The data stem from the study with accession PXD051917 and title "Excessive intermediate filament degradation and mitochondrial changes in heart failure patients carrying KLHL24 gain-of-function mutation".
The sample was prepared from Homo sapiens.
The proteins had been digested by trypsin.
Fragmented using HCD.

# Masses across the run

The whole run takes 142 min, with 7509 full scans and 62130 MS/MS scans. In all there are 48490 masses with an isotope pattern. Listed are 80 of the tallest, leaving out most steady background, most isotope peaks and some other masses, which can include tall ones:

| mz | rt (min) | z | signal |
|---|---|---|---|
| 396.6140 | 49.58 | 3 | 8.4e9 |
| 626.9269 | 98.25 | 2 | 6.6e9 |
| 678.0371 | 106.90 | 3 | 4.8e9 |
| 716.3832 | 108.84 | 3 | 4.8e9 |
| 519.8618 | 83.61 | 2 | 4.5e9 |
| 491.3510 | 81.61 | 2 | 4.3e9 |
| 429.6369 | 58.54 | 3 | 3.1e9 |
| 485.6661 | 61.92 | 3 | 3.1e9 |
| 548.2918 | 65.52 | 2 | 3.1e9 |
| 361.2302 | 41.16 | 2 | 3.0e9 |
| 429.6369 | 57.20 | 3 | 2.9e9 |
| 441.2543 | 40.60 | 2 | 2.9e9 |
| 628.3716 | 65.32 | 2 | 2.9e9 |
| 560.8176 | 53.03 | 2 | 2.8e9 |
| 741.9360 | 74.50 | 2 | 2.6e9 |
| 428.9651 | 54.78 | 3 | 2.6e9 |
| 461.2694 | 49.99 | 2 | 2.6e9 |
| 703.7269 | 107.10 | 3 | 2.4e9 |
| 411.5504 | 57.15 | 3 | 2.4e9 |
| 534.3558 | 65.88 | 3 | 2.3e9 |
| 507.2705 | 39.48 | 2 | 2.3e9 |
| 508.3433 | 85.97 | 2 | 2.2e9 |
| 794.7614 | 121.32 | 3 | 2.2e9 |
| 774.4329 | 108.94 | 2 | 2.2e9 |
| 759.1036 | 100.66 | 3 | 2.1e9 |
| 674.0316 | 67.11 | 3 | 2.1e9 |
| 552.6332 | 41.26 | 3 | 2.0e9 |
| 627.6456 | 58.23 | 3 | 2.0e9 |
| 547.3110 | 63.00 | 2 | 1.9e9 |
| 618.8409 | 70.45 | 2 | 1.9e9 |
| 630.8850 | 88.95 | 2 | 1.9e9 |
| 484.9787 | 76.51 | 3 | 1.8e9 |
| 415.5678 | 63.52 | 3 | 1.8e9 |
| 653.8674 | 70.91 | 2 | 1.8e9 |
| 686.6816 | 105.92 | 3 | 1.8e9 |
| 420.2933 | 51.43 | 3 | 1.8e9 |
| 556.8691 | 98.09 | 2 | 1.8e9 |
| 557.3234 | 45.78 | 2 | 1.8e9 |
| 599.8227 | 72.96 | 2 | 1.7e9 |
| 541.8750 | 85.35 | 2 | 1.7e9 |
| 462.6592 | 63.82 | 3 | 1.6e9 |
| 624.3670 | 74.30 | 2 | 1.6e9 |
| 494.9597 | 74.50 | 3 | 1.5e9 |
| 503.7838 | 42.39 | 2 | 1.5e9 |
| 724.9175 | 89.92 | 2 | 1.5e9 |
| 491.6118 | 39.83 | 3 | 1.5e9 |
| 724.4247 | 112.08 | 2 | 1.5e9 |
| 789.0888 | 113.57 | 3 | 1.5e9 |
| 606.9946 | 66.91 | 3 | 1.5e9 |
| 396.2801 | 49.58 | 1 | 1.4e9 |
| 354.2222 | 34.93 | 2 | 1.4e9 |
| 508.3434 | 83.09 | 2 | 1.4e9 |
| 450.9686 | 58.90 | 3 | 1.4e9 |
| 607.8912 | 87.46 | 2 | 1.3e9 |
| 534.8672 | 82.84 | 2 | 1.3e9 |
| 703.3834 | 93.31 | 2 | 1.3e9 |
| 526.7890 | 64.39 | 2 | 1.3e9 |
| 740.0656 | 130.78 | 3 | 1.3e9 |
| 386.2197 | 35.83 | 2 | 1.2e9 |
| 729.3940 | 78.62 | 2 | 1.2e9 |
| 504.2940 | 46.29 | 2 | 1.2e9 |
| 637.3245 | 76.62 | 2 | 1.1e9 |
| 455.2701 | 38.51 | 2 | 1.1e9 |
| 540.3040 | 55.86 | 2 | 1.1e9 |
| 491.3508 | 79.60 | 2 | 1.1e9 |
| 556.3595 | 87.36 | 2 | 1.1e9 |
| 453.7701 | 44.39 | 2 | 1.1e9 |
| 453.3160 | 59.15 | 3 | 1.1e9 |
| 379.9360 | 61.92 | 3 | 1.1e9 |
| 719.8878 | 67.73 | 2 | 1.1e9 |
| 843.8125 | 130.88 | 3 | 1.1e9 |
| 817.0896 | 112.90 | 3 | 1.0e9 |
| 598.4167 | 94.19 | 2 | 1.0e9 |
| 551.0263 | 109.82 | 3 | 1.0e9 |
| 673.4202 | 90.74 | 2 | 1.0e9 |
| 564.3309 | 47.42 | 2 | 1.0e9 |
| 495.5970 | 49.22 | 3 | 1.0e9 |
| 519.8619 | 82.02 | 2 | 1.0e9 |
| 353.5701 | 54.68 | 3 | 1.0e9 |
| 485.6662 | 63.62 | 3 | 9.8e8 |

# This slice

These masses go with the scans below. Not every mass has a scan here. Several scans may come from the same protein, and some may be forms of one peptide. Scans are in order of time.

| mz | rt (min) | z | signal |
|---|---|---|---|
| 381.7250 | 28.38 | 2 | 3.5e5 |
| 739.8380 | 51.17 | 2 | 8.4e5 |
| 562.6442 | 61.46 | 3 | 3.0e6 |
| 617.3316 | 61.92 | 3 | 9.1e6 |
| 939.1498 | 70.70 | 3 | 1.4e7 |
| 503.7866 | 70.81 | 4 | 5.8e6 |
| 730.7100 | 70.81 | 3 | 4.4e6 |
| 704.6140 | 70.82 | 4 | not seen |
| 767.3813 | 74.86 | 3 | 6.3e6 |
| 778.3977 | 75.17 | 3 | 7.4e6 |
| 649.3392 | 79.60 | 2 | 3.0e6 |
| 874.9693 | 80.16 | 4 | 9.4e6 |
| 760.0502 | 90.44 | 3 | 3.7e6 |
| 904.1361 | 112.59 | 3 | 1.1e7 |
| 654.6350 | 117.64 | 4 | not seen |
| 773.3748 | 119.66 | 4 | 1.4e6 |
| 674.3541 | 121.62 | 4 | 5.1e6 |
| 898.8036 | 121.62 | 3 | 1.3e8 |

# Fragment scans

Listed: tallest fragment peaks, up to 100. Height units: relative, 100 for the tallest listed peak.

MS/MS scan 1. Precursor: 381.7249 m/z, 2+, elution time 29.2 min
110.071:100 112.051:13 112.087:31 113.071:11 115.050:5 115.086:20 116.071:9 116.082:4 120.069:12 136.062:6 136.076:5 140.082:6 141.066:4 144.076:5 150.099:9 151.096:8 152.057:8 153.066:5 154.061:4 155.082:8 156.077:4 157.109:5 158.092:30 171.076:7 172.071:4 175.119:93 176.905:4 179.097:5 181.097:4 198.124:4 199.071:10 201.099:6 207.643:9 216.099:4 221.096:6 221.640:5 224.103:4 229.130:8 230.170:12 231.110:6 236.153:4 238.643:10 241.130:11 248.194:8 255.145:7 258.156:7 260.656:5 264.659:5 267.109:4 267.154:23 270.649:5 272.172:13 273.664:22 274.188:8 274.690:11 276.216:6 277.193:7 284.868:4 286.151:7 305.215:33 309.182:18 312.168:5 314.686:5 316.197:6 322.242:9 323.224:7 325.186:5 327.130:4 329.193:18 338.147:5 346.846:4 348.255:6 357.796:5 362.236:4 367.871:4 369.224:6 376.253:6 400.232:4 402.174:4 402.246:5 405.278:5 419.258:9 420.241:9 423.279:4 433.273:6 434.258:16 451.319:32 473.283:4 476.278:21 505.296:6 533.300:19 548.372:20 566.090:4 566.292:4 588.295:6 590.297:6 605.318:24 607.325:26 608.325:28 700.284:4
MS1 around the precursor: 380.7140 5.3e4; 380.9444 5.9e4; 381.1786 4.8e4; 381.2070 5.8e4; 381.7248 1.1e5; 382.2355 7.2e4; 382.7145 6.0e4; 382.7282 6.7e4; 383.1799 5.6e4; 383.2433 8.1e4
Interpreted peaks: none made
Sequence: none found

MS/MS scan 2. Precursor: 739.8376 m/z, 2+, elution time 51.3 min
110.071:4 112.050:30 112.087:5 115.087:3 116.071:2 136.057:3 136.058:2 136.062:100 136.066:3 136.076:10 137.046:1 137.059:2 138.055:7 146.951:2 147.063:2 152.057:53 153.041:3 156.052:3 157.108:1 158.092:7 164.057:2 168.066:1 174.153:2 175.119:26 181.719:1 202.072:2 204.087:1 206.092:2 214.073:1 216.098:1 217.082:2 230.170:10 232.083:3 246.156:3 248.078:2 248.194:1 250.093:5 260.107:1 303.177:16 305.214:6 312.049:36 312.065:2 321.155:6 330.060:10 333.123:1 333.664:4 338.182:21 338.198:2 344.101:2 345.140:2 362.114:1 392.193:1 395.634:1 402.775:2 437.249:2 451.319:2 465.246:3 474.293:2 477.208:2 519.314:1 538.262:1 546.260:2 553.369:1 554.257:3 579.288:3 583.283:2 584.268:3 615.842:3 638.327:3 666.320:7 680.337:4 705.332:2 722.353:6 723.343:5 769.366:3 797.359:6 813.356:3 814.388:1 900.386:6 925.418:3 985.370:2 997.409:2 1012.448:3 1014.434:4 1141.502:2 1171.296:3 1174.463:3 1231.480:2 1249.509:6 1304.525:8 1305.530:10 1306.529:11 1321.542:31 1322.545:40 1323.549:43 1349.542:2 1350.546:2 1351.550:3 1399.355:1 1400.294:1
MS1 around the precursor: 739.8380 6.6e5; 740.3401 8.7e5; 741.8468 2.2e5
Interpreted peaks:
  175.119 y1 +R
  338.182 y2 +Y
  554.257 y4 +SE
  813.356 y6 +MQ
  900.386 y7 +S
  1014.434 y8 +N
  465.246 b1 +[TMTpro]-C[Carbamidomethyl]
  579.288 b2 +N
  666.320 b3 +S
  797.359 b4 +M
  925.418 b5 +Q
  1012.448 b6 +S
  1141.502 b7 +E
  157.108 y1-H2O
  158.092 y1-NH3
  321.155 y2-NH3
  997.409 y8-NH3
  437.249 a1
  638.327 a3
  769.366 a4
  112.087 immonium R-NH3
  136.076 immonium Y
  305.214 cleaved tag
Sequence: [TMTpro]-C[Carbamidomethyl]NSMQSEYR
Chance of being right: 99%
Not ruled out: none close
Source protein: Syntaxin-4 (STX4, Q12846)

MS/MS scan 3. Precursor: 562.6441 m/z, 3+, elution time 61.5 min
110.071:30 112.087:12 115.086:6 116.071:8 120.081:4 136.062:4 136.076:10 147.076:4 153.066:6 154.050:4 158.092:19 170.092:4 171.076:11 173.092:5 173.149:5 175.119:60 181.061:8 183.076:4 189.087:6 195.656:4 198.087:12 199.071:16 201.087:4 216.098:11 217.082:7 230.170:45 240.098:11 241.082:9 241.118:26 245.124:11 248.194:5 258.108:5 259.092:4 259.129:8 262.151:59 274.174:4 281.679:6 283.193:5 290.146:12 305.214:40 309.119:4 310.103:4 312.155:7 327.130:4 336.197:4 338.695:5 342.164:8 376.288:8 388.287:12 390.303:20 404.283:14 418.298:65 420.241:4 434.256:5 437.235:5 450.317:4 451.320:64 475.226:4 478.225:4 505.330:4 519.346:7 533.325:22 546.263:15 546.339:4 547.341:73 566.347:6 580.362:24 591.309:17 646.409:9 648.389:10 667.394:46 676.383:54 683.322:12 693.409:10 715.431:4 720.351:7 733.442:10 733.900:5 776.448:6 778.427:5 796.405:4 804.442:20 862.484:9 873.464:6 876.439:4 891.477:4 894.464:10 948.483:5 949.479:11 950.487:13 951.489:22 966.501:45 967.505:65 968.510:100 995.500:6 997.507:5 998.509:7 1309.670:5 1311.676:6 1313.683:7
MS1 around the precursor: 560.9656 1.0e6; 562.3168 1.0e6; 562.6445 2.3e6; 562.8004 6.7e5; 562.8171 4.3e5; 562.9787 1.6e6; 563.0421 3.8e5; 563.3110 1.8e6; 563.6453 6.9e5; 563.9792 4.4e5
Interpreted peaks:
  451.320 y1 +K[TMTpro]
  580.362 y2 +E
  667.394 y3 +S
  418.298 b1 +[TMTpro]-I
  547.341 b2 +E
  676.383 b3 +E
  804.442 b4 +Q
  891.477 b5 +S
  281.679 y2-H2O 2+
  778.427 y4-NH3
  873.464 b5-H2O
  390.303 a1
  519.346 a2
  648.389 a3
  776.448 a4
  305.214 cleaved tag
Sequence: [TMTpro]-IEEQSQSEK[TMTpro]
Chance of being right: 99%
Not ruled out: none close
Source protein: Ceramide transfer protein (CERT1, Q9Y5P4)
Apparently also in the isolation window: [TMTpro]-VELSESR, 2+, precursor 562.32. Ions: y1 175.119, y2 262.151, y4 478.225, b2 533.325, y5 591.309, b3 646.409, y6 720.351, b4 733.442, b5 862.484

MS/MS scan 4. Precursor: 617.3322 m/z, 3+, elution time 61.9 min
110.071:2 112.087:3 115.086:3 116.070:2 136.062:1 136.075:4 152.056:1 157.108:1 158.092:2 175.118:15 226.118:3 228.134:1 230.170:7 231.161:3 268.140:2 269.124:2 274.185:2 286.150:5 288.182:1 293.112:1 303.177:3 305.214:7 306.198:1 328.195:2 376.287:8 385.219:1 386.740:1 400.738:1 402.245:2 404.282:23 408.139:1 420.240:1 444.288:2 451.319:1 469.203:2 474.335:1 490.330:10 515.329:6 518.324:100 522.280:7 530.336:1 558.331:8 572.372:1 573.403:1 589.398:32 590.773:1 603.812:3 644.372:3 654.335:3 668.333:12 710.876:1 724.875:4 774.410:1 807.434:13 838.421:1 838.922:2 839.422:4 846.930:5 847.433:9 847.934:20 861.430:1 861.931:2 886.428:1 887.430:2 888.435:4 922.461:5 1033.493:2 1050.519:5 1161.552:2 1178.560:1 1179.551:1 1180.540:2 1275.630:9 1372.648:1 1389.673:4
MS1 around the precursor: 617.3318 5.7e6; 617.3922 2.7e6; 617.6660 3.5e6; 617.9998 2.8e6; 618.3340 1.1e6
Interpreted peaks:
  175.118 y1 +R
  303.177 y2 +Q
  402.245 y3 +V
  515.329 y4 +L
  644.372 y5 +E
  807.434 y6 +Y
  922.461 y7 +D
  1050.519 y8 +Q
  1275.630 y10 +PQ
  1389.673 y11 +N
  231.161 b1 2+ +[TMTpro]-R
  288.182 b2 2+ +N
  400.738 b4 2+ +PQ
  522.280 b6 2+ +QD
  603.812 b7 2+ +Y
  668.333 b8 2+ +E
  724.875 b9 2+ +L
  774.410 b10 2+ +V
  157.108 y1-H2O
  158.092 y1-NH3
  286.150 y2-NH3
  385.219 y3-NH3
  1033.493 y8-NH3
  1161.552 y9-NH3
  1372.648 y11-NH3
  558.331 b2-NH3
  328.195 b3-NH3 2+
  408.139 internal DYE
  469.203 internal PQQD
  112.087 immonium R-NH3
  136.075 immonium Y
  305.214 cleaved tag
Sequence: [TMTpro]-RNPQQDYELVQR
Chance of being right: 99%
Not ruled out: none close
Source protein: Mitogen-activated protein kinase kinase kinase kinase 5 (MAP4K5, Q9Y4K4)

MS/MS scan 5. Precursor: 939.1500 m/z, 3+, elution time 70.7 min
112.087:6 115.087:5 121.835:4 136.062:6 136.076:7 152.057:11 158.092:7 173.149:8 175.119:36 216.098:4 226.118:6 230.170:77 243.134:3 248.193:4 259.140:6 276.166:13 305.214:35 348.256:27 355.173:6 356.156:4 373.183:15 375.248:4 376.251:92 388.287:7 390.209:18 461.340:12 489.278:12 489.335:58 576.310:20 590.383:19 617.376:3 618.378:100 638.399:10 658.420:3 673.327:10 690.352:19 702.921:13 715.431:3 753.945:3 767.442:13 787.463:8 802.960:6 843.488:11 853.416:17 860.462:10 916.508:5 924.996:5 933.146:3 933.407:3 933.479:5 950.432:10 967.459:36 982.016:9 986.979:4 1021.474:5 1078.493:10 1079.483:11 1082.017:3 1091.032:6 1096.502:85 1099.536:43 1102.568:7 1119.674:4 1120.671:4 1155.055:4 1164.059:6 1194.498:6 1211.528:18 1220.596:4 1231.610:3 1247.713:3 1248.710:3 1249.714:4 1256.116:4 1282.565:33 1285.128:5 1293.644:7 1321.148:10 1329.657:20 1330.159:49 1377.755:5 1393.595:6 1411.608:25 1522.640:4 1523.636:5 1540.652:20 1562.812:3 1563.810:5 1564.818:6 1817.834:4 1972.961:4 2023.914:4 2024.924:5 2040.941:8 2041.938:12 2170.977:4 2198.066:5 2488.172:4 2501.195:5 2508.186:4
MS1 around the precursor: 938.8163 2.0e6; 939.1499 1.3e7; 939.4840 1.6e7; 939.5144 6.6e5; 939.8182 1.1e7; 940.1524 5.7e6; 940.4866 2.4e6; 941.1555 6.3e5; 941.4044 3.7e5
Interpreted peaks:
  175.119 y1 +R
  276.166 y2 +T
  390.209 y3 +N
  489.278 y4 +V
  576.310 y5 +S
  690.352 y6 +N
  853.416 y7 +Y
  967.459 y8 +N
  1096.502 y9 +E
  1211.528 y10 +D
  1282.565 y11 +A
  1411.608 y12 +E
  1540.652 y13 +E
  1972.961 y14 +K[TMTpro]
  986.979 y14 2+
  2198.066 y16 +PQ
  1099.536 y16 2+
  1164.059 y17 2+ +E
  1220.596 y18 2+ +I
  376.251 b1 +[TMTpro]-A
  489.335 b2 +I
  618.378 b3 +E
  715.431 b4 +P
  843.488 b5 +Q
  638.399 b6 2+ +K[TMTpro]
  702.921 b7 2+ +E
  767.442 b8 2+ +E
  802.960 b9 2+ +A
  924.996 b11 2+ +DE
  982.016 b12 2+ +N
  158.092 y1-NH3
  259.140 y2-NH3
  373.183 y3-NH3
  673.327 y6-NH3
  950.432 y8-NH3
  1078.493 y9-H2O
  1079.483 y9-NH3
  1194.498 y10-NH3
  1393.595 y12-H2O
  1522.640 y13-H2O
  1523.636 y13-NH3
  1091.032 y16-NH3 2+
  1155.055 y17-H2O 2+
  348.256 a1
  461.340 a2
  590.383 a3
  933.146 p-H2O 3+
  933.479 p-NH3 3+
  216.098 internal NT
  226.118 internal PQ
  243.134 internal IE
  658.420 internal PQK[TMTpro]
  787.463 internal EPQK[TMTpro]
  916.508 internal PQK[TMTpro]EE
  112.087 immonium R-NH3
  136.076 immonium Y
  305.214 cleaved tag
Sequence: [TMTpro]-AIEPQK[TMTpro]EEADENYNSVNTR
Chance of being right: 99%
Not ruled out: none close
Source protein: Syntaxin-4 (STX4, Q12846)

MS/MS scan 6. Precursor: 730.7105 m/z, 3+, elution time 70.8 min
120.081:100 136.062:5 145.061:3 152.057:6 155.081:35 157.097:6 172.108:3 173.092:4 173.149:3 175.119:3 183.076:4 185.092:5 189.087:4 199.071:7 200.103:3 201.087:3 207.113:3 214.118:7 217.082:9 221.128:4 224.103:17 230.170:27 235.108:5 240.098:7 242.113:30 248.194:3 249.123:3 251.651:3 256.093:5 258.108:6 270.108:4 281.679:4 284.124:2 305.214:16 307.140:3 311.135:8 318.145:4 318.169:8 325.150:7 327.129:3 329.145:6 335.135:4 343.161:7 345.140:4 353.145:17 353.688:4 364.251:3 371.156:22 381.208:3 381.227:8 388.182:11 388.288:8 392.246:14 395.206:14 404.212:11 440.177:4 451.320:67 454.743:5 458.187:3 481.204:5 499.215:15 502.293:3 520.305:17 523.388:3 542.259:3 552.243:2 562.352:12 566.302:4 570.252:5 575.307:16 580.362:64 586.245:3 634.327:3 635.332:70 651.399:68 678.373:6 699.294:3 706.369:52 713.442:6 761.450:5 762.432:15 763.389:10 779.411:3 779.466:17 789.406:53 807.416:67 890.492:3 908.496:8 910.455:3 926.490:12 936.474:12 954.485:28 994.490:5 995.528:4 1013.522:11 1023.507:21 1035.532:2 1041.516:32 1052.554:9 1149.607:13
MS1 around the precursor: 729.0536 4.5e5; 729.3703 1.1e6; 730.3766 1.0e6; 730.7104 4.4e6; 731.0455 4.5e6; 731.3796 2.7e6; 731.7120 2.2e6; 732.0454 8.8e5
Interpreted peaks:
  451.320 y1 +K[TMTpro]
  580.362 y2 +E
  651.399 y3 +A
  908.496 y5 +EQ
  995.528 y6 +S
  1052.554 y7 +G
  1149.607 y8 +P
  575.307 y8 2+
  392.246 b1 +[TMTpro]-S
  520.305 b2 +Q
  635.332 b3 +D
  706.369 b4 +A
  807.416 b5 +T
  954.485 b6 +F
  1041.516 b7 +S
  562.352 y2-H2O
  281.679 y2-H2O 2+
  761.450 y4-H2O
  762.432 y4-NH3
  381.227 y4-H2O 2+
  890.492 y5-H2O
  1035.532 y7-NH3
  566.302 y8-H2O 2+
  502.293 b2-H2O
  789.406 b5-H2O
  936.474 b6-H2O
  1023.507 b7-H2O
  364.251 a1
  678.373 a4
  926.490 a6
  1013.522 a7
  145.061 internal GS
  155.081 internal PG
  157.097 internal SP-CO
  172.108 internal QA-CO
  173.092 internal AT
  183.076 internal AE-H2O
  185.092 internal SP
  189.087 internal SE-CO
  199.071 internal SE-H2O
  200.103 internal QA
  201.087 internal AE
  207.113 internal FS-CO
  217.082 internal SE
  221.128 internal TF-CO
  224.103 internal SPG-H2O
  235.108 internal FS
  240.098 internal EQ-H2O
  242.113 internal SPG
  249.123 internal TF
  258.108 internal EQ
  311.135 internal EQA-H2O
  327.129 internal SEQ-H2O
  329.145 internal EQA
  345.140 internal SEQ
  371.156 internal PGSE
  458.187 internal EQAE
  499.215 internal PGSEQ
  570.252 internal PGSEQA
  120.081 immonium F
  305.214 cleaved tag
Sequence: [TMTpro]-SQDATFSPGSEQAEK[TMTpro]
Chance of being right: 99%
Not ruled out: none close
Source protein: Zinc finger C3HC-type protein 1 (ZC3HC1, Q86WB0)

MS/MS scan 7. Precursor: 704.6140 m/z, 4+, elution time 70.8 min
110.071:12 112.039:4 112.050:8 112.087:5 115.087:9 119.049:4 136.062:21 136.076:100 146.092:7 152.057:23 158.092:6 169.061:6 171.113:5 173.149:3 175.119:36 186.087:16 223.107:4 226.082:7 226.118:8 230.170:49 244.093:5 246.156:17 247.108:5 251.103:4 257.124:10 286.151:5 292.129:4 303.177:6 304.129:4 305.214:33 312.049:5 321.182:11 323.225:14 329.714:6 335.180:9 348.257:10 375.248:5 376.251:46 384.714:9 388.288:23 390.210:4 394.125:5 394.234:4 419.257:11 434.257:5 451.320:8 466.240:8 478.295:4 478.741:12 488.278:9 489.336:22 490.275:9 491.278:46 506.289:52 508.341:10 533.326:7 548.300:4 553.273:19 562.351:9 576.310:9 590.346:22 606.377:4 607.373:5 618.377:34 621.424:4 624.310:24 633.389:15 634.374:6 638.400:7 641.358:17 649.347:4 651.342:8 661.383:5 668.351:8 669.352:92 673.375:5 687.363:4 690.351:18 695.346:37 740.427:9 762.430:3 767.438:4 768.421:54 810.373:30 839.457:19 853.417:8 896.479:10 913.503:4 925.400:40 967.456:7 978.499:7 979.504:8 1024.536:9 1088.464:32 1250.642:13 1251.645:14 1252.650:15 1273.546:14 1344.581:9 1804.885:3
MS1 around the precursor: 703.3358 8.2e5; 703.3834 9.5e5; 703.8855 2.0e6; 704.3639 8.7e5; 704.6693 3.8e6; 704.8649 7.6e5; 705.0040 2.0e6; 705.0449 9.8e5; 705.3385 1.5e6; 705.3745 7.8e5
The same neutral mass as scan 5, in a different charge state and at about the same time. Shared peaks include scan 5's b6 2+, b8 2+, y1, y3, y5, y6, y7 and y8.
Interpreted peaks:
  175.119 y1 +R
  390.210 y3 +NT
  576.310 y5 +SV
  690.351 y6 +N
  853.417 y7 +Y
  967.456 y8 +N
  376.251 b1 +[TMTpro]-A
  489.336 b2 +I
  618.377 b3 +E
  638.400 b6 2+ +PQK[TMTpro]
  767.438 b8 2+ +EE
  158.092 y1-NH3
  348.257 a1
  762.430 internal K[TMTpro]EEA
  112.087 immonium R-NH3
  136.076 immonium Y
  305.214 cleaved tag
Sequence: [TMTpro]-AIEPQK[TMTpro]EEADENYNSVNTR
Chance of being right: 99%
Not ruled out: none close
Source protein: Syntaxin-4 (STX4, Q12846)
Apparently also in the isolation window: [TMTpro]-NSYVAGQYDDAASYQR, 3+, precursor 704.67. Ions: y2 303.177, y3 466.240, b2 506.289, y4 553.273, y5 624.310, b3 669.352, y6 695.346, b4 768.421, y7 810.373, b5 839.457, b6 896.479, y8 925.400, b7 1024.536, y9 1088.464, y11 1273.546, y12 1344.581

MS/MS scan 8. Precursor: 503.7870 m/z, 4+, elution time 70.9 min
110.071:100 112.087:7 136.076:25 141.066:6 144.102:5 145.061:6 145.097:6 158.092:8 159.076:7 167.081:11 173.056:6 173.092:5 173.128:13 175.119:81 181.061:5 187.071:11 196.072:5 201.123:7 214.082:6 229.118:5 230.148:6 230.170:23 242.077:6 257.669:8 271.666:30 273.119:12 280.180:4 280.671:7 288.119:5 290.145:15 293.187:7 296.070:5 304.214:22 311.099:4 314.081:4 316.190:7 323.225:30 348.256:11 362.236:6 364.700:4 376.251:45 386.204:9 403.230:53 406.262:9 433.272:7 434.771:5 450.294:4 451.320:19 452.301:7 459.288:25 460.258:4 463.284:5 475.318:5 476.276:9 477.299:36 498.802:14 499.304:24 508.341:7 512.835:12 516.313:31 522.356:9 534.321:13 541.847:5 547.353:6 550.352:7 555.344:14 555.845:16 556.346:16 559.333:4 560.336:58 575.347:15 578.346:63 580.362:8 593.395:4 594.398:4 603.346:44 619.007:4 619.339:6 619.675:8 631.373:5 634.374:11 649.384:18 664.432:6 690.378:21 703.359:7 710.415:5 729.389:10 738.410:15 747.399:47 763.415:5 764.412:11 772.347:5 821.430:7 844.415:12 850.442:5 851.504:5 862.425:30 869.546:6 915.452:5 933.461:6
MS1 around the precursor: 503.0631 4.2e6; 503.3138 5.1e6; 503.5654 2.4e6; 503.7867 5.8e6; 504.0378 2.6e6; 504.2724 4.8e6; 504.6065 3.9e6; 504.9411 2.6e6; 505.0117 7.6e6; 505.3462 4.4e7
Interpreted peaks:
  175.119 y1 +R
  304.214 y2 2+ +K[TMTpro]
  460.258 y8 3+
  747.399 y9 2+ +D
  406.262 b1 +[TMTpro]-T
  634.374 b3 +ID
  763.415 b4 +E
  703.359 b9 2+
  158.092 y1-NH3
  112.087 immonium R-NH3
Sequence: [TMTpro]-TIDEELERDK[TMTpro]R
Chance of being right: 90%
Not ruled out: none close
Source protein: Thioredoxin-related transmembrane protein 2 (TMX2, Q9Y320)
Apparently also in the isolation window: [TMTpro]-ATTADGSSILDR, 3+, precursor 504.27. Ions: y2 290.145, y3 403.230, b2 477.299, y4 516.313, b3 578.346, y5 603.346, b4 649.384, y6 690.378, b5 764.412, b6 821.430, y8 862.425, y9 933.461

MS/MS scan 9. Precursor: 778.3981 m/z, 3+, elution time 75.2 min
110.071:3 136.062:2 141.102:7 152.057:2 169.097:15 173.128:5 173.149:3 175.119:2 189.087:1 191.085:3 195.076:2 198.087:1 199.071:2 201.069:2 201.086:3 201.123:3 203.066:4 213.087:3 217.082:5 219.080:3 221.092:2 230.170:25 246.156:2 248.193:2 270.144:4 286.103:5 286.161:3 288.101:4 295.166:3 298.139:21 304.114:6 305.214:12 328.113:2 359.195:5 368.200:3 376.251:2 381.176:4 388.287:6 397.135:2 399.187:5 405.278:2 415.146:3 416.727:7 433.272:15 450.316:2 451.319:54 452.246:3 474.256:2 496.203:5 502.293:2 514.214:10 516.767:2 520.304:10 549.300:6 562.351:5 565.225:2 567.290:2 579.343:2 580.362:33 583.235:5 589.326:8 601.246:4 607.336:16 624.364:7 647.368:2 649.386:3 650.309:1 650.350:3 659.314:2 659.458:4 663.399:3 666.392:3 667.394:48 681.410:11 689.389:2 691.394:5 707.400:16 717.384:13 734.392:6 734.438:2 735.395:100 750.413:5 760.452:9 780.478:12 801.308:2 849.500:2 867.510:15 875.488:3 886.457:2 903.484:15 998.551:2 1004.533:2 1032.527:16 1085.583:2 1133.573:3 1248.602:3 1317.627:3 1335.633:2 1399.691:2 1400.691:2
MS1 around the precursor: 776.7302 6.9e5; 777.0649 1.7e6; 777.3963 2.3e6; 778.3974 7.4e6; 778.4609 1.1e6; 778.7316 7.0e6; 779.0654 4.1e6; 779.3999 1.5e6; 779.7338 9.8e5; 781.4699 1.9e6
Interpreted peaks:
  451.319 y1 +K[TMTpro]
  580.362 y2 +E
  667.394 y3 +S
  780.478 y4 +L
  867.510 y5 +S
  998.551 y6 +M
  1085.583 y7 +S
  433.272 b1 +[TMTpro]-Q
  520.304 b2 +S
  607.336 b3 +S
  735.395 b4 +Q
  903.484 b6 +PA
  1032.527 b7 +E
  1133.573 b8 +T
  1248.602 b9 +D
  1335.633 b10 +S
  562.351 y2-H2O
  649.386 y3-H2O
  849.500 y5-H2O
  502.293 b2-H2O
  589.326 b3-H2O
  717.384 b4-H2O
  886.457 b6-NH3
  1317.627 b10-H2O
  405.278 a1
  579.343 a3
  707.400 a4
  875.488 a6
  1004.533 a7
  141.102 internal PA-CO
  169.097 internal PA
  173.128 internal SL-CO
  189.087 internal TD-CO
  191.085 internal SM-CO
  199.071 internal TD-H2O
  201.069 internal SM-H2O
  201.086 internal AE
  201.123 internal SL
  203.066 internal DS
  217.082 internal TD
  219.080 internal SM
  286.103 internal TDS-H2O
  298.139 internal PAE
  304.114 internal TDS
  399.187 internal PAET
  514.214 internal PAETD
  601.246 internal PAETDS
  305.214 cleaved tag
Sequence: [TMTpro]-QSSQPAETDSMSLSEK[TMTpro]
Chance of being right: 99%
Not ruled out: none close
Source protein: Zinc finger C3HC-type protein 1 (ZC3HC1, Q86WB0)

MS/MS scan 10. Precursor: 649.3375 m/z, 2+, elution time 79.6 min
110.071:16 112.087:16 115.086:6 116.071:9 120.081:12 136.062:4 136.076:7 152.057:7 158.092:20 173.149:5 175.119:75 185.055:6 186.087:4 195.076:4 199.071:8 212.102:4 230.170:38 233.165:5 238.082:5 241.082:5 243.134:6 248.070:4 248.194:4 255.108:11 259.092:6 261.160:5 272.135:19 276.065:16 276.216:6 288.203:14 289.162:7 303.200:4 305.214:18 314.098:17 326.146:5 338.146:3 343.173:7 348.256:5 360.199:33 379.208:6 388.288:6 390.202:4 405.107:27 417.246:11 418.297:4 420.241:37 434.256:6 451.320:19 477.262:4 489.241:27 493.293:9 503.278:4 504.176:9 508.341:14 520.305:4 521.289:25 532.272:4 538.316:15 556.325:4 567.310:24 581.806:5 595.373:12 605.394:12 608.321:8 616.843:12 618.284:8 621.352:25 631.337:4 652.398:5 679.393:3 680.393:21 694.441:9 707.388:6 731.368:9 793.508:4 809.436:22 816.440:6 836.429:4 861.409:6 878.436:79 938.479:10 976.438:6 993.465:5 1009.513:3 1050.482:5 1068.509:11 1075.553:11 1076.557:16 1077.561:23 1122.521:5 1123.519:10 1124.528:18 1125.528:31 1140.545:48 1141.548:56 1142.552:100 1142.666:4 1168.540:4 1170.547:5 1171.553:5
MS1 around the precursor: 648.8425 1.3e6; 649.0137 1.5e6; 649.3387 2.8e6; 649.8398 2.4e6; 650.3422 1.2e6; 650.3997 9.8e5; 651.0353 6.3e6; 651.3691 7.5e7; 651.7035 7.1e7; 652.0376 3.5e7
Interpreted peaks:
  175.119 y1 +R
  289.162 y2 +N
  360.199 y3 +A
  489.241 y4 +E
  618.284 y5 +E
  731.368 y6 +L
  878.436 y7 +F
  420.241 b1 +[TMTpro]-D
  567.310 b2 +F
  680.393 b3 +L
  809.436 b4 +E
  938.479 b5 +E
  1009.513 b6 +A
  158.092 y1-NH3
  272.135 y2-NH3
  343.173 y3-NH3
  861.409 y7-NH3
  652.398 a3
  390.202 internal FLE
  112.087 immonium R-NH3
  120.081 immonium F
  305.214 cleaved tag
Sequence: [TMTpro]-DFLEEANR
Chance of being right: 99%
Not ruled out: none close
Source protein: Ribosomal RNA-processing protein 8 (RRP8, O43159)
Apparently also in the isolation window: [TMTpro]-DTSVEGSEMVPGK[TMTpro], 3+, precursor 648.68. Ions: y1 451.320, y2 508.341, b2 521.289, y3 605.394, b3 608.321, b4 707.388, b5 836.429

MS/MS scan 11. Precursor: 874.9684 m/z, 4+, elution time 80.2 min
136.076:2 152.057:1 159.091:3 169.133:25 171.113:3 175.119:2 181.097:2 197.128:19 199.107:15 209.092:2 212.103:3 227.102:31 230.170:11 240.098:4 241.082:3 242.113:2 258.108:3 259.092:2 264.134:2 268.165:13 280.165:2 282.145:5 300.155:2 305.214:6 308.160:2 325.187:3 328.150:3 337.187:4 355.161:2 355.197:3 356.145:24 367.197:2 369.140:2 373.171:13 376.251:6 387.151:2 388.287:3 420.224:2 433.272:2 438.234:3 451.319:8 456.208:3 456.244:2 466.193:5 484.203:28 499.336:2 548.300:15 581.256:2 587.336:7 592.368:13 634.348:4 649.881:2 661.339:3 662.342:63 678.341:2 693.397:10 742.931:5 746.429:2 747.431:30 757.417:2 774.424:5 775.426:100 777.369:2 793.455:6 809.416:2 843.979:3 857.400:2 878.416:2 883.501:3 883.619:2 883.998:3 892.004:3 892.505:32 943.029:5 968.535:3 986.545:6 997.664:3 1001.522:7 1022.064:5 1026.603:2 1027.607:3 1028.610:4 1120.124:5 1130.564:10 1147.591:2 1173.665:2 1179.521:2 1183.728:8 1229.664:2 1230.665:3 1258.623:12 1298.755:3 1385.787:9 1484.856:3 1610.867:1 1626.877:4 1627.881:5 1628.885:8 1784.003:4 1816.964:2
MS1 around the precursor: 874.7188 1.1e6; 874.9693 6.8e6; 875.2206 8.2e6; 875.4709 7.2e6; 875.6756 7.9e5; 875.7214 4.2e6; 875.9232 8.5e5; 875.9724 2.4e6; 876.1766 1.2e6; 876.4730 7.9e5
Interpreted peaks:
  451.319 y1 +K[TMTpro]
  883.619 y2 +K[TMTpro]
  997.664 y3 +N
  499.336 y3 2+
  1183.728 y5 +GE
  592.368 y5 2+
  1298.755 y6 +D
  649.881 y6 2+
  1385.787 y7 +S
  693.397 y7 2+
  1484.856 y8 +V
  742.931 y8 2+
  793.455 y9 2+ +T
  843.979 y10 2+ +T
  1784.003 y11 +P
  892.505 y11 2+
  943.029 y12 2+ +T
  986.545 y13 2+ +S
  1022.064 y14 2+ +A
  1120.124 y16 2+ +PV
  376.251 b1 +[TMTpro]-A
  433.272 b2 +G
  548.300 b3 +D
  662.342 b4 +N
  775.426 b5 +I
  1001.522 b7 +PE
  1130.564 b8 +E
  1258.623 b9 +Q
  883.501 y11-H2O 2+
  883.998 y11-NH3 2+
  757.417 b5-H2O
  634.348 a4
  747.431 a5
  169.133 internal PV-CO
  171.113 internal VA
  181.097 internal TP-H2O
  197.128 internal PV
  199.107 internal TP
  209.092 internal PE-H2O
  227.102 internal PE
  240.098 internal EQ-H2O
  241.082 internal EE-H2O
  258.108 internal EQ
  259.092 internal EE
  268.165 internal PVA
  282.145 internal TPT-H2O
  300.155 internal TPT
  325.187 internal NIP
  355.161 internal EQP
  355.197 internal PVAS
  356.145 internal PEE
  369.140 internal EEQ-H2O
  387.151 internal EEQ
  456.244 internal PVAST
  484.203 internal PEEQ
  581.256 internal PEEQP
  305.214 cleaved tag
Sequence: [TMTpro]-AGDNIPEEQPVASTPTTVSDGENK[TMTpro]K[TMTpro]
Chance of being right: 99%
Not ruled out: none close
Source protein: Thioredoxin-related transmembrane protein 2 (TMX2, Q9Y320)
Apparently also in the isolation window: [TMTpro]-NDQDTWDYTNPNLSGQGDPGSNPNK[TMTpro]R, 4+, precursor 875.42. Ions: y1 175.119, b4 777.369, b5 878.416, y8 1173.665, b7 1179.521

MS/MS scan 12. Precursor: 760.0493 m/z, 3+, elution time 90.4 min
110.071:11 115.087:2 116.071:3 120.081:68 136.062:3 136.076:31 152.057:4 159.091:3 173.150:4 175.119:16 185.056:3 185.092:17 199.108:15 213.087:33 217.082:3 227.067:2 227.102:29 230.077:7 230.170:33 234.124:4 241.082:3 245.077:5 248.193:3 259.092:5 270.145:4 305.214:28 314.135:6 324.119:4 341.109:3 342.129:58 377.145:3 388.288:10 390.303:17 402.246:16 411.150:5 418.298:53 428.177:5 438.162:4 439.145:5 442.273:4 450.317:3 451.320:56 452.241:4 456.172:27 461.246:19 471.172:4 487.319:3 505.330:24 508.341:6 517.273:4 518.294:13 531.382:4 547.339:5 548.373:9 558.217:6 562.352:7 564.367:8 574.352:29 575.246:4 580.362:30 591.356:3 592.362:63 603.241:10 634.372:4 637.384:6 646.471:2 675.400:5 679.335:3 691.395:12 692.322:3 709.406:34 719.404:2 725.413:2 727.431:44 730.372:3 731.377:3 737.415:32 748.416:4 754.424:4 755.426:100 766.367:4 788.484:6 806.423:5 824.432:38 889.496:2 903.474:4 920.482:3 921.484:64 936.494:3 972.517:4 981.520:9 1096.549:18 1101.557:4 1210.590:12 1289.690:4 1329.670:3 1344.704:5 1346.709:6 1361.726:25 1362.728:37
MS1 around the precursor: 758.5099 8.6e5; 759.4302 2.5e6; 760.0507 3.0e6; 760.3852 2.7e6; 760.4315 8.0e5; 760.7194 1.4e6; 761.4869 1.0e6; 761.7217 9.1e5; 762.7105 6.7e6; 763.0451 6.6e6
Interpreted peaks:
  451.320 y1 +K[TMTpro]
  580.362 y2 +E
  709.406 y3 +E
  824.432 y4 +D
  921.484 y5 +P
  461.246 y5 2+
  418.298 b1 +[TMTpro]-I
  505.330 b2 +S
  592.362 b3 +S
  755.426 b4 +Y
  981.520 b6 +PE
  1096.549 b7 +D
  1210.590 b8 +N
  562.352 y2-H2O
  691.395 y3-H2O
  806.423 y4-H2O
  903.474 y5-H2O
  452.241 y5-H2O 2+
  487.319 b2-H2O
  574.352 b3-H2O
  737.415 b4-H2O
  390.303 a1
  564.367 a3
  727.431 a4
  185.092 internal PD-CO
  199.108 internal PE-CO
  213.087 internal PD
  217.082 internal ED-CO
  227.067 internal ED-H2O
  227.102 internal PE
  230.077 internal DN
  241.082 internal EE-H2O
  245.077 internal ED
  259.092 internal EE
  324.119 internal PED-H2O
  342.129 internal PED
  377.145 internal DNF
  456.172 internal PEDN
  471.172 internal PDEE
  603.241 internal PEDNF
  120.081 immonium F
  136.076 immonium Y
  305.214 cleaved tag
Sequence: [TMTpro]-ISSYPEDNFPDEEK[TMTpro]
Chance of being right: 99%
Not ruled out: none close
Source protein: Mitogen-activated protein kinase kinase kinase kinase 5 (MAP4K5, Q9Y4K4)

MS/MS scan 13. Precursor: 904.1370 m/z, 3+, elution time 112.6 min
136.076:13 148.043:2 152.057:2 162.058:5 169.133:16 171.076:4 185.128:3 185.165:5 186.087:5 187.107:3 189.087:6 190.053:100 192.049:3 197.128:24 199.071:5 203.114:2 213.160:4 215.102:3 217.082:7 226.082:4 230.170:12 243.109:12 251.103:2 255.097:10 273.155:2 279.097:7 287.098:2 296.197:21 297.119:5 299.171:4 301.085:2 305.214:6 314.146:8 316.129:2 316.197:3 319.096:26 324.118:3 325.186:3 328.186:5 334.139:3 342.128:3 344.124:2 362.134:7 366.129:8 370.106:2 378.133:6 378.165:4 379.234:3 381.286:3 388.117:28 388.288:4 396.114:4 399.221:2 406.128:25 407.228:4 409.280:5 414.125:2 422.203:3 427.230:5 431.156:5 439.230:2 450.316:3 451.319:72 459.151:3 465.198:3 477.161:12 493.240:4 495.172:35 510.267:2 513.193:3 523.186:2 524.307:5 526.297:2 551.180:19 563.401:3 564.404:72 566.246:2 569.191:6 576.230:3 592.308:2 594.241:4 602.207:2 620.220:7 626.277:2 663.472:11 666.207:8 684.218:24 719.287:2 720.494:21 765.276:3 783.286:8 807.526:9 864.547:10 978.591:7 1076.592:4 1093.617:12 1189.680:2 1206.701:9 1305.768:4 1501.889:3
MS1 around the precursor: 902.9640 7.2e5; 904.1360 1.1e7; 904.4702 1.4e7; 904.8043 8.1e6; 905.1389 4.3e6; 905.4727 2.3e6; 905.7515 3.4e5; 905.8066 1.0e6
Interpreted peaks:
  451.319 y1 +K[TMTpro]
  564.404 y2 +I
  663.472 y3 +V
  720.494 y4 +G
  807.526 y5 +S
  864.547 y6 +G
  978.591 y7 +N
  1093.617 y8 +D
  1206.701 y9 +I
  1305.768 y10 +V
  1501.889 y12 +PV
  190.053 b1 +[Acetyl]-M[Oxidation]
  319.096 b2 +E
  406.128 b3 +S
  569.191 b4 +Y
  684.218 b5 +D
  783.286 b6 +V
  1076.592 y8-NH3
  1189.680 y9-NH3
  255.097 b2-CH4SO
  301.085 b2-H2O
  342.128 b3-CH4SO
  388.117 b3-H2O
  551.180 b4-H2O
  620.220 b5-CH4SO
  666.207 b5-H2O
  719.287 b6-CH4SO
  765.276 b6-H2O
  162.058 a1
  378.133 a3
  169.133 internal PV-CO
  185.128 internal IA
  185.165 internal VI-CO
  186.087 internal AN
  187.107 internal DV-CO
  189.087 internal ES-CO
  197.128 internal PV
  199.071 internal ES-H2O
  213.160 internal VI
  215.102 internal DV
  217.082 internal ES
  243.109 internal NQ
  251.103 internal SY
  279.097 internal YD
  287.098 internal DNG
  296.197 internal PVV
  299.171 internal IAN
  314.146 internal ANQ
  325.186 internal QPV
  328.186 internal DVI
  366.129 internal SYD
  378.165 internal YDV
  399.221 internal DVIA
  409.280 internal PVVI
  427.230 internal IANQ
  439.230 internal NQPV
  465.198 internal SYDV
  495.172 internal ESYD
  524.307 internal PVVID
  136.076 immonium Y
  305.214 cleaved tag
Sequence: [Acetyl]-M[Oxidation]ESYDVIANQPVVIDNGSGVIK[TMTpro]
Chance of being right: 99%
Not ruled out: none close
Source protein: Alpha-centractin (ACTR1A, P61163)

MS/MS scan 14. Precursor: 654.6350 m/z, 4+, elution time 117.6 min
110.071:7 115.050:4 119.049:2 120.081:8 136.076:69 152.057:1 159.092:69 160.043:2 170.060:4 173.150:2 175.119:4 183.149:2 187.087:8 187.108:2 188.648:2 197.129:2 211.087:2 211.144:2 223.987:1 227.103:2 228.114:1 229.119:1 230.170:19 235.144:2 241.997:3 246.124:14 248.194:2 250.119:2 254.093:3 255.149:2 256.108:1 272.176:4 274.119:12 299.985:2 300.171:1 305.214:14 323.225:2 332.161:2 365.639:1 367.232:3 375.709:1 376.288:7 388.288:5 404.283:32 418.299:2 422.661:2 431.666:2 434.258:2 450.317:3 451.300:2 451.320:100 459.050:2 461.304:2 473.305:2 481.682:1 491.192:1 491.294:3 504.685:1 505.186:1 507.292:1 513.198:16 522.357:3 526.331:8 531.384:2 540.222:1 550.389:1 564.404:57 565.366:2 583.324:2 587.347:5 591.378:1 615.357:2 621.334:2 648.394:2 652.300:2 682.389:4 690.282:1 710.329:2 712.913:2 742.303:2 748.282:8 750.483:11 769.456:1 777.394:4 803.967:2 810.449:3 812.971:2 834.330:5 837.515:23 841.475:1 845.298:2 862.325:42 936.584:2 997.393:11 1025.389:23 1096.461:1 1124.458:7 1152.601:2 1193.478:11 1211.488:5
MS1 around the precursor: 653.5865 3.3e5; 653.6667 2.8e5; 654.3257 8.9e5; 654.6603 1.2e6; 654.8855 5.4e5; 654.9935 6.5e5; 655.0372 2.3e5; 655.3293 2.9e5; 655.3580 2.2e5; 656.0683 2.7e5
Interpreted peaks:
  451.320 y1 +K[TMTpro]
  522.357 y2 +A
  682.389 y3 +C[Carbamidomethyl]
  491.294 b1 +[TMTpro]-W
  526.331 b4 2+ +AGK[TMTpro]
  648.394 b6 2+ +PF
  712.913 b7 2+ +E
  769.456 b8 2+ +L
  812.971 b9 2+ +S
  587.347 y8-H2O 2+
  803.967 b9-H2O 2+
  120.081 immonium F
  159.092 immonium W
  305.214 cleaved tag
Sequence: [TMTpro]-WAGK[TMTpro]PFELSPLVC[Carbamidomethyl]AK[TMTpro]
Chance of being right: 90%
Not ruled out: none close
Source protein: Zinc finger C3HC-type protein 1 (ZC3HC1, Q86WB0)

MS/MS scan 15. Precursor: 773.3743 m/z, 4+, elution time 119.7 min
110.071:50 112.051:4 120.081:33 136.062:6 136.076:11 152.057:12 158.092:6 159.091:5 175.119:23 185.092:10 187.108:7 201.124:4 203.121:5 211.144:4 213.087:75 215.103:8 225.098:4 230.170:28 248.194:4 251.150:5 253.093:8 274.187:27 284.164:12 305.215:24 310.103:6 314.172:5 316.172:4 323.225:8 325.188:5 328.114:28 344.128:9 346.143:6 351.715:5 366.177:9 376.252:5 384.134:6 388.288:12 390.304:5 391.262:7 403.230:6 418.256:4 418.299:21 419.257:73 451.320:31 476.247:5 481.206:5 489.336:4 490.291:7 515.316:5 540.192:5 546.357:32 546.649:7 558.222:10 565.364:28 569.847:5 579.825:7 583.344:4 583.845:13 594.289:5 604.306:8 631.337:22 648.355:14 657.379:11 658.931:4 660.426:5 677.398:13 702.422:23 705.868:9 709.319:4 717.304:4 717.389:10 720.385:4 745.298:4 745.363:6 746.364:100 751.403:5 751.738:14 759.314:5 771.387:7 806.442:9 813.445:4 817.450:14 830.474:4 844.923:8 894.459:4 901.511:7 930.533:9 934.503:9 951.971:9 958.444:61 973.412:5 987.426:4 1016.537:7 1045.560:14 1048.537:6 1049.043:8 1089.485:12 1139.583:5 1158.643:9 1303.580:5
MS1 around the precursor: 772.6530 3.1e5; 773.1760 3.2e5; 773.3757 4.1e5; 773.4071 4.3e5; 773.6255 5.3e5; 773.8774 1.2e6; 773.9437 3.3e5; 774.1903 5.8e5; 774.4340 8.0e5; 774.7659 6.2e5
Interpreted peaks:
  451.320 y1 +K[TMTpro]
  565.364 y2 +N
  702.422 y3 +H
  351.715 y3 2+
  817.450 y4 +D
  930.533 y5 +I
  1045.560 y6 +D
  1158.643 y7 +L
  579.825 y7 2+
  648.355 y8 2+ +H
  705.868 y9 2+ +D
  771.387 y10 2+ +M
  844.923 y11 2+ +F
  894.459 y12 2+ +V
  951.971 y13 2+ +D
  419.257 b1 +[TMTpro]-N
  631.337 b3 +PD
  746.364 b4 +D
  958.444 b6 +PD
  1089.485 b7 +M
  1303.580 b9 +VD
  391.262 a1
  185.092 internal PD-CO
  187.108 internal VD-CO
  213.087 internal PD
  215.103 internal VD
  225.098 internal DH-CO
  251.150 internal HL
  253.093 internal DH
  314.172 internal VDV
  328.114 internal PDD
  344.128 internal PDM
  346.143 internal DMV
  366.177 internal DHL
  384.134 internal MDH
  481.206 internal DHLD
  540.192 internal PDDPD
  558.222 internal PDMVD
  110.071 immonium H
  120.081 immonium F
  305.215 cleaved tag
Sequence: [TMTpro]-NPDDPDMVDVFMDHLDIDHNK[TMTpro]
Chance of being right: 99%
Not ruled out: none close
Source protein: Filaggrin (FLG, P20930)

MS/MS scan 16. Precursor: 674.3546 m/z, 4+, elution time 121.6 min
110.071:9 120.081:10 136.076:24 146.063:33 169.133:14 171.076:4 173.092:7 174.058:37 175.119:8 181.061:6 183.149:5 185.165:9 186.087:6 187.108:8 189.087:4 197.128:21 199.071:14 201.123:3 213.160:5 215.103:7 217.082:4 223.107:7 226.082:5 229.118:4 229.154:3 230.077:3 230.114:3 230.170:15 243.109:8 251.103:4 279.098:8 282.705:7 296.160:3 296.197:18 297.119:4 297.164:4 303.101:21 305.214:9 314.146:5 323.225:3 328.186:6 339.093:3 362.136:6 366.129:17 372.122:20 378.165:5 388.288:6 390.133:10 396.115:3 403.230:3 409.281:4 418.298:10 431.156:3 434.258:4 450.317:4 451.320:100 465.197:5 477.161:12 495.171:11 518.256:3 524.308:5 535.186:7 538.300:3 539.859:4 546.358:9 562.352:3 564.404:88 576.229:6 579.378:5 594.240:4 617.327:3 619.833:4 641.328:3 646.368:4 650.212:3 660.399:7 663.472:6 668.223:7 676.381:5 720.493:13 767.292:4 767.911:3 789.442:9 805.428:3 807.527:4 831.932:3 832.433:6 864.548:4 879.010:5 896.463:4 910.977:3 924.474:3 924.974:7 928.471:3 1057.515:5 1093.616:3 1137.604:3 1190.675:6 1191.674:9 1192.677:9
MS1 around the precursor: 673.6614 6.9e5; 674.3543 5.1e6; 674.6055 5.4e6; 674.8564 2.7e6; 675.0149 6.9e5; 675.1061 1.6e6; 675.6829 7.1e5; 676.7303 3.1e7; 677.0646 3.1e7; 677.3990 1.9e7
Relative to scan 13, the neutral mass is about 16.00 Da lighter. The peaks in common include that scan's y1, y2, y3, y4, y5, y6 and y8. Shifted by that mass: that scan's b1 to 174.058, b2 to 303.101, b3 to 390.133, b5 to 668.223, b6 to 767.292.
Interpreted peaks:
  451.320 y1 +K[TMTpro]
  564.404 y2 +I
  282.705 y2 2+
  663.472 y3 +V
  720.493 y4 +G
  807.527 y5 +S
  864.548 y6 +G
  1093.616 y8 +DN
  174.058 b1 +[Acetyl]-M
  303.101 b2 +E
  390.133 b3 +S
  668.223 b5 +YD
  767.292 b6 +V
  372.122 b3-H2O
  535.186 b4-H2O
  650.212 b5-H2O
  146.063 a1
  362.136 a3
  169.133 internal PV-CO
  185.165 internal VI-CO
  186.087 internal AN
  187.108 internal DV-CO
  189.087 internal ES-CO
  197.128 internal PV
  199.071 internal ES-H2O
  201.123 internal ID-CO
  213.160 internal VI
  215.103 internal DV
  217.082 internal ES
  223.107 internal SY-CO
  229.118 internal ID
  230.077 internal DN
  243.109 internal NQ
  251.103 internal SY
  279.098 internal YD
  296.197 internal PVV
  314.146 internal ANQ
  328.186 internal DVI
  366.129 internal SYD
  378.165 internal YDV
  409.281 internal PVVI
  465.197 internal SYDV
  495.171 internal ESYD
  524.308 internal PVVID
  136.076 immonium Y
  305.214 cleaved tag
Sequence: [Acetyl]-MESYDVIANQPVVIDNGSGVIK[TMTpro]
Chance of being right: 99%
Not ruled out: none close
Source protein: Alpha-centractin (ACTR1A, P61163)
Apparently also in the isolation window: [TMTpro]-LQNEIEDLM[Oxidation]VDVER, 3+, precursor 675.02. Ions: y1 175.119, y3 403.230, y4 518.256, b2 546.358, y5 617.327, b3 660.399, b4 789.442

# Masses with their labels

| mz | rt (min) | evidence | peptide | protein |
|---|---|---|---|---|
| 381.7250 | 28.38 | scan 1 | no label | - |
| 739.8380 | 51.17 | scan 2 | [TMTpro]-C[Carbamidomethyl]NSMQSEYR | STX4 |
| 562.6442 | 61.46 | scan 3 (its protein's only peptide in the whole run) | [TMTpro]-IEEQSQSEK[TMTpro] | CERT1 (rests on one peptide) |
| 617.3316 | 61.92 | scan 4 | [TMTpro]-RNPQQDYELVQR | MAP4K5 |
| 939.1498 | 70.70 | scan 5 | [TMTpro]-AIEPQK[TMTpro]EEADENYNSVNTR | STX4 |
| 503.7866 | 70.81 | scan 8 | [TMTpro]-TIDEELERDK[TMTpro]R | TMX2 |
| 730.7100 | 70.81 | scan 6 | [TMTpro]-SQDATFSPGSEQAEK[TMTpro] | ZC3HC1 |
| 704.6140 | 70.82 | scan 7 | [TMTpro]-AIEPQK[TMTpro]EEADENYNSVNTR | STX4 |
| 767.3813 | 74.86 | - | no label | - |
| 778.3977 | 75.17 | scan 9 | [TMTpro]-QSSQPAETDSMSLSEK[TMTpro] | ZC3HC1 |
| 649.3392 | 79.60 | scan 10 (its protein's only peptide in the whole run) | [TMTpro]-DFLEEANR | RRP8 (rests on one peptide) |
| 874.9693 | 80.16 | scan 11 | [TMTpro]-AGDNIPEEQPVASTPTTVSDGENK[TMTpro]K[TMTpro] | TMX2 |
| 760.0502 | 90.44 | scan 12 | [TMTpro]-ISSYPEDNFPDEEK[TMTpro] | MAP4K5 |
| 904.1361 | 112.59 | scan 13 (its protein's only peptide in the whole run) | [Acetyl]-M[Oxidation]ESYDVIANQPVVIDNGSGVIK[TMTpro] | ACTR1A (rests on one peptide) |
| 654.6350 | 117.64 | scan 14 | [TMTpro]-WAGK[TMTpro]PFELSPLVC[Carbamidomethyl]AK[TMTpro] | ZC3HC1 |
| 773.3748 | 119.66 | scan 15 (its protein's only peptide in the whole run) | [TMTpro]-NPDDPDMVDVFMDHLDIDHNK[TMTpro] | FLG (rests on one peptide) |
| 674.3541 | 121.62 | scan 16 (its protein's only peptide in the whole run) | [Acetyl]-MESYDVIANQPVVIDNGSGVIK[TMTpro] | ACTR1A (rests on one peptide) |
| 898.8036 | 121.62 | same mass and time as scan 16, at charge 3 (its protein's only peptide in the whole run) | [Acetyl]-MESYDVIANQPVVIDNGSGVIK[TMTpro] | ACTR1A (rests on one peptide) |

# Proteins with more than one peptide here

- Scans 2, 5 and 7: 2 peptides of Syntaxin-4 (STX4, Q12846). These scans cover residues 103-121 and 141-149 of its 297 residues.
- Scans 4 and 12: 2 peptides of Mitogen-activated protein kinase kinase kinase kinase 5 (MAP4K5, Q9Y4K4). These scans cover residues 14-25 and 398-411 of its 846 residues.
- Scans 6, 9 and 14: 3 peptides of Zinc finger C3HC-type protein 1 (ZC3HC1, Q86WB0). These scans cover residues 90-104, 329-343 and 470-485 of its 502 residues.
- Scans 8 and 11: 2 peptides of Thioredoxin-related transmembrane protein 2 (TMX2, Q9Y320). These scans cover residues 145-155 and 270-294 of its 296 residues.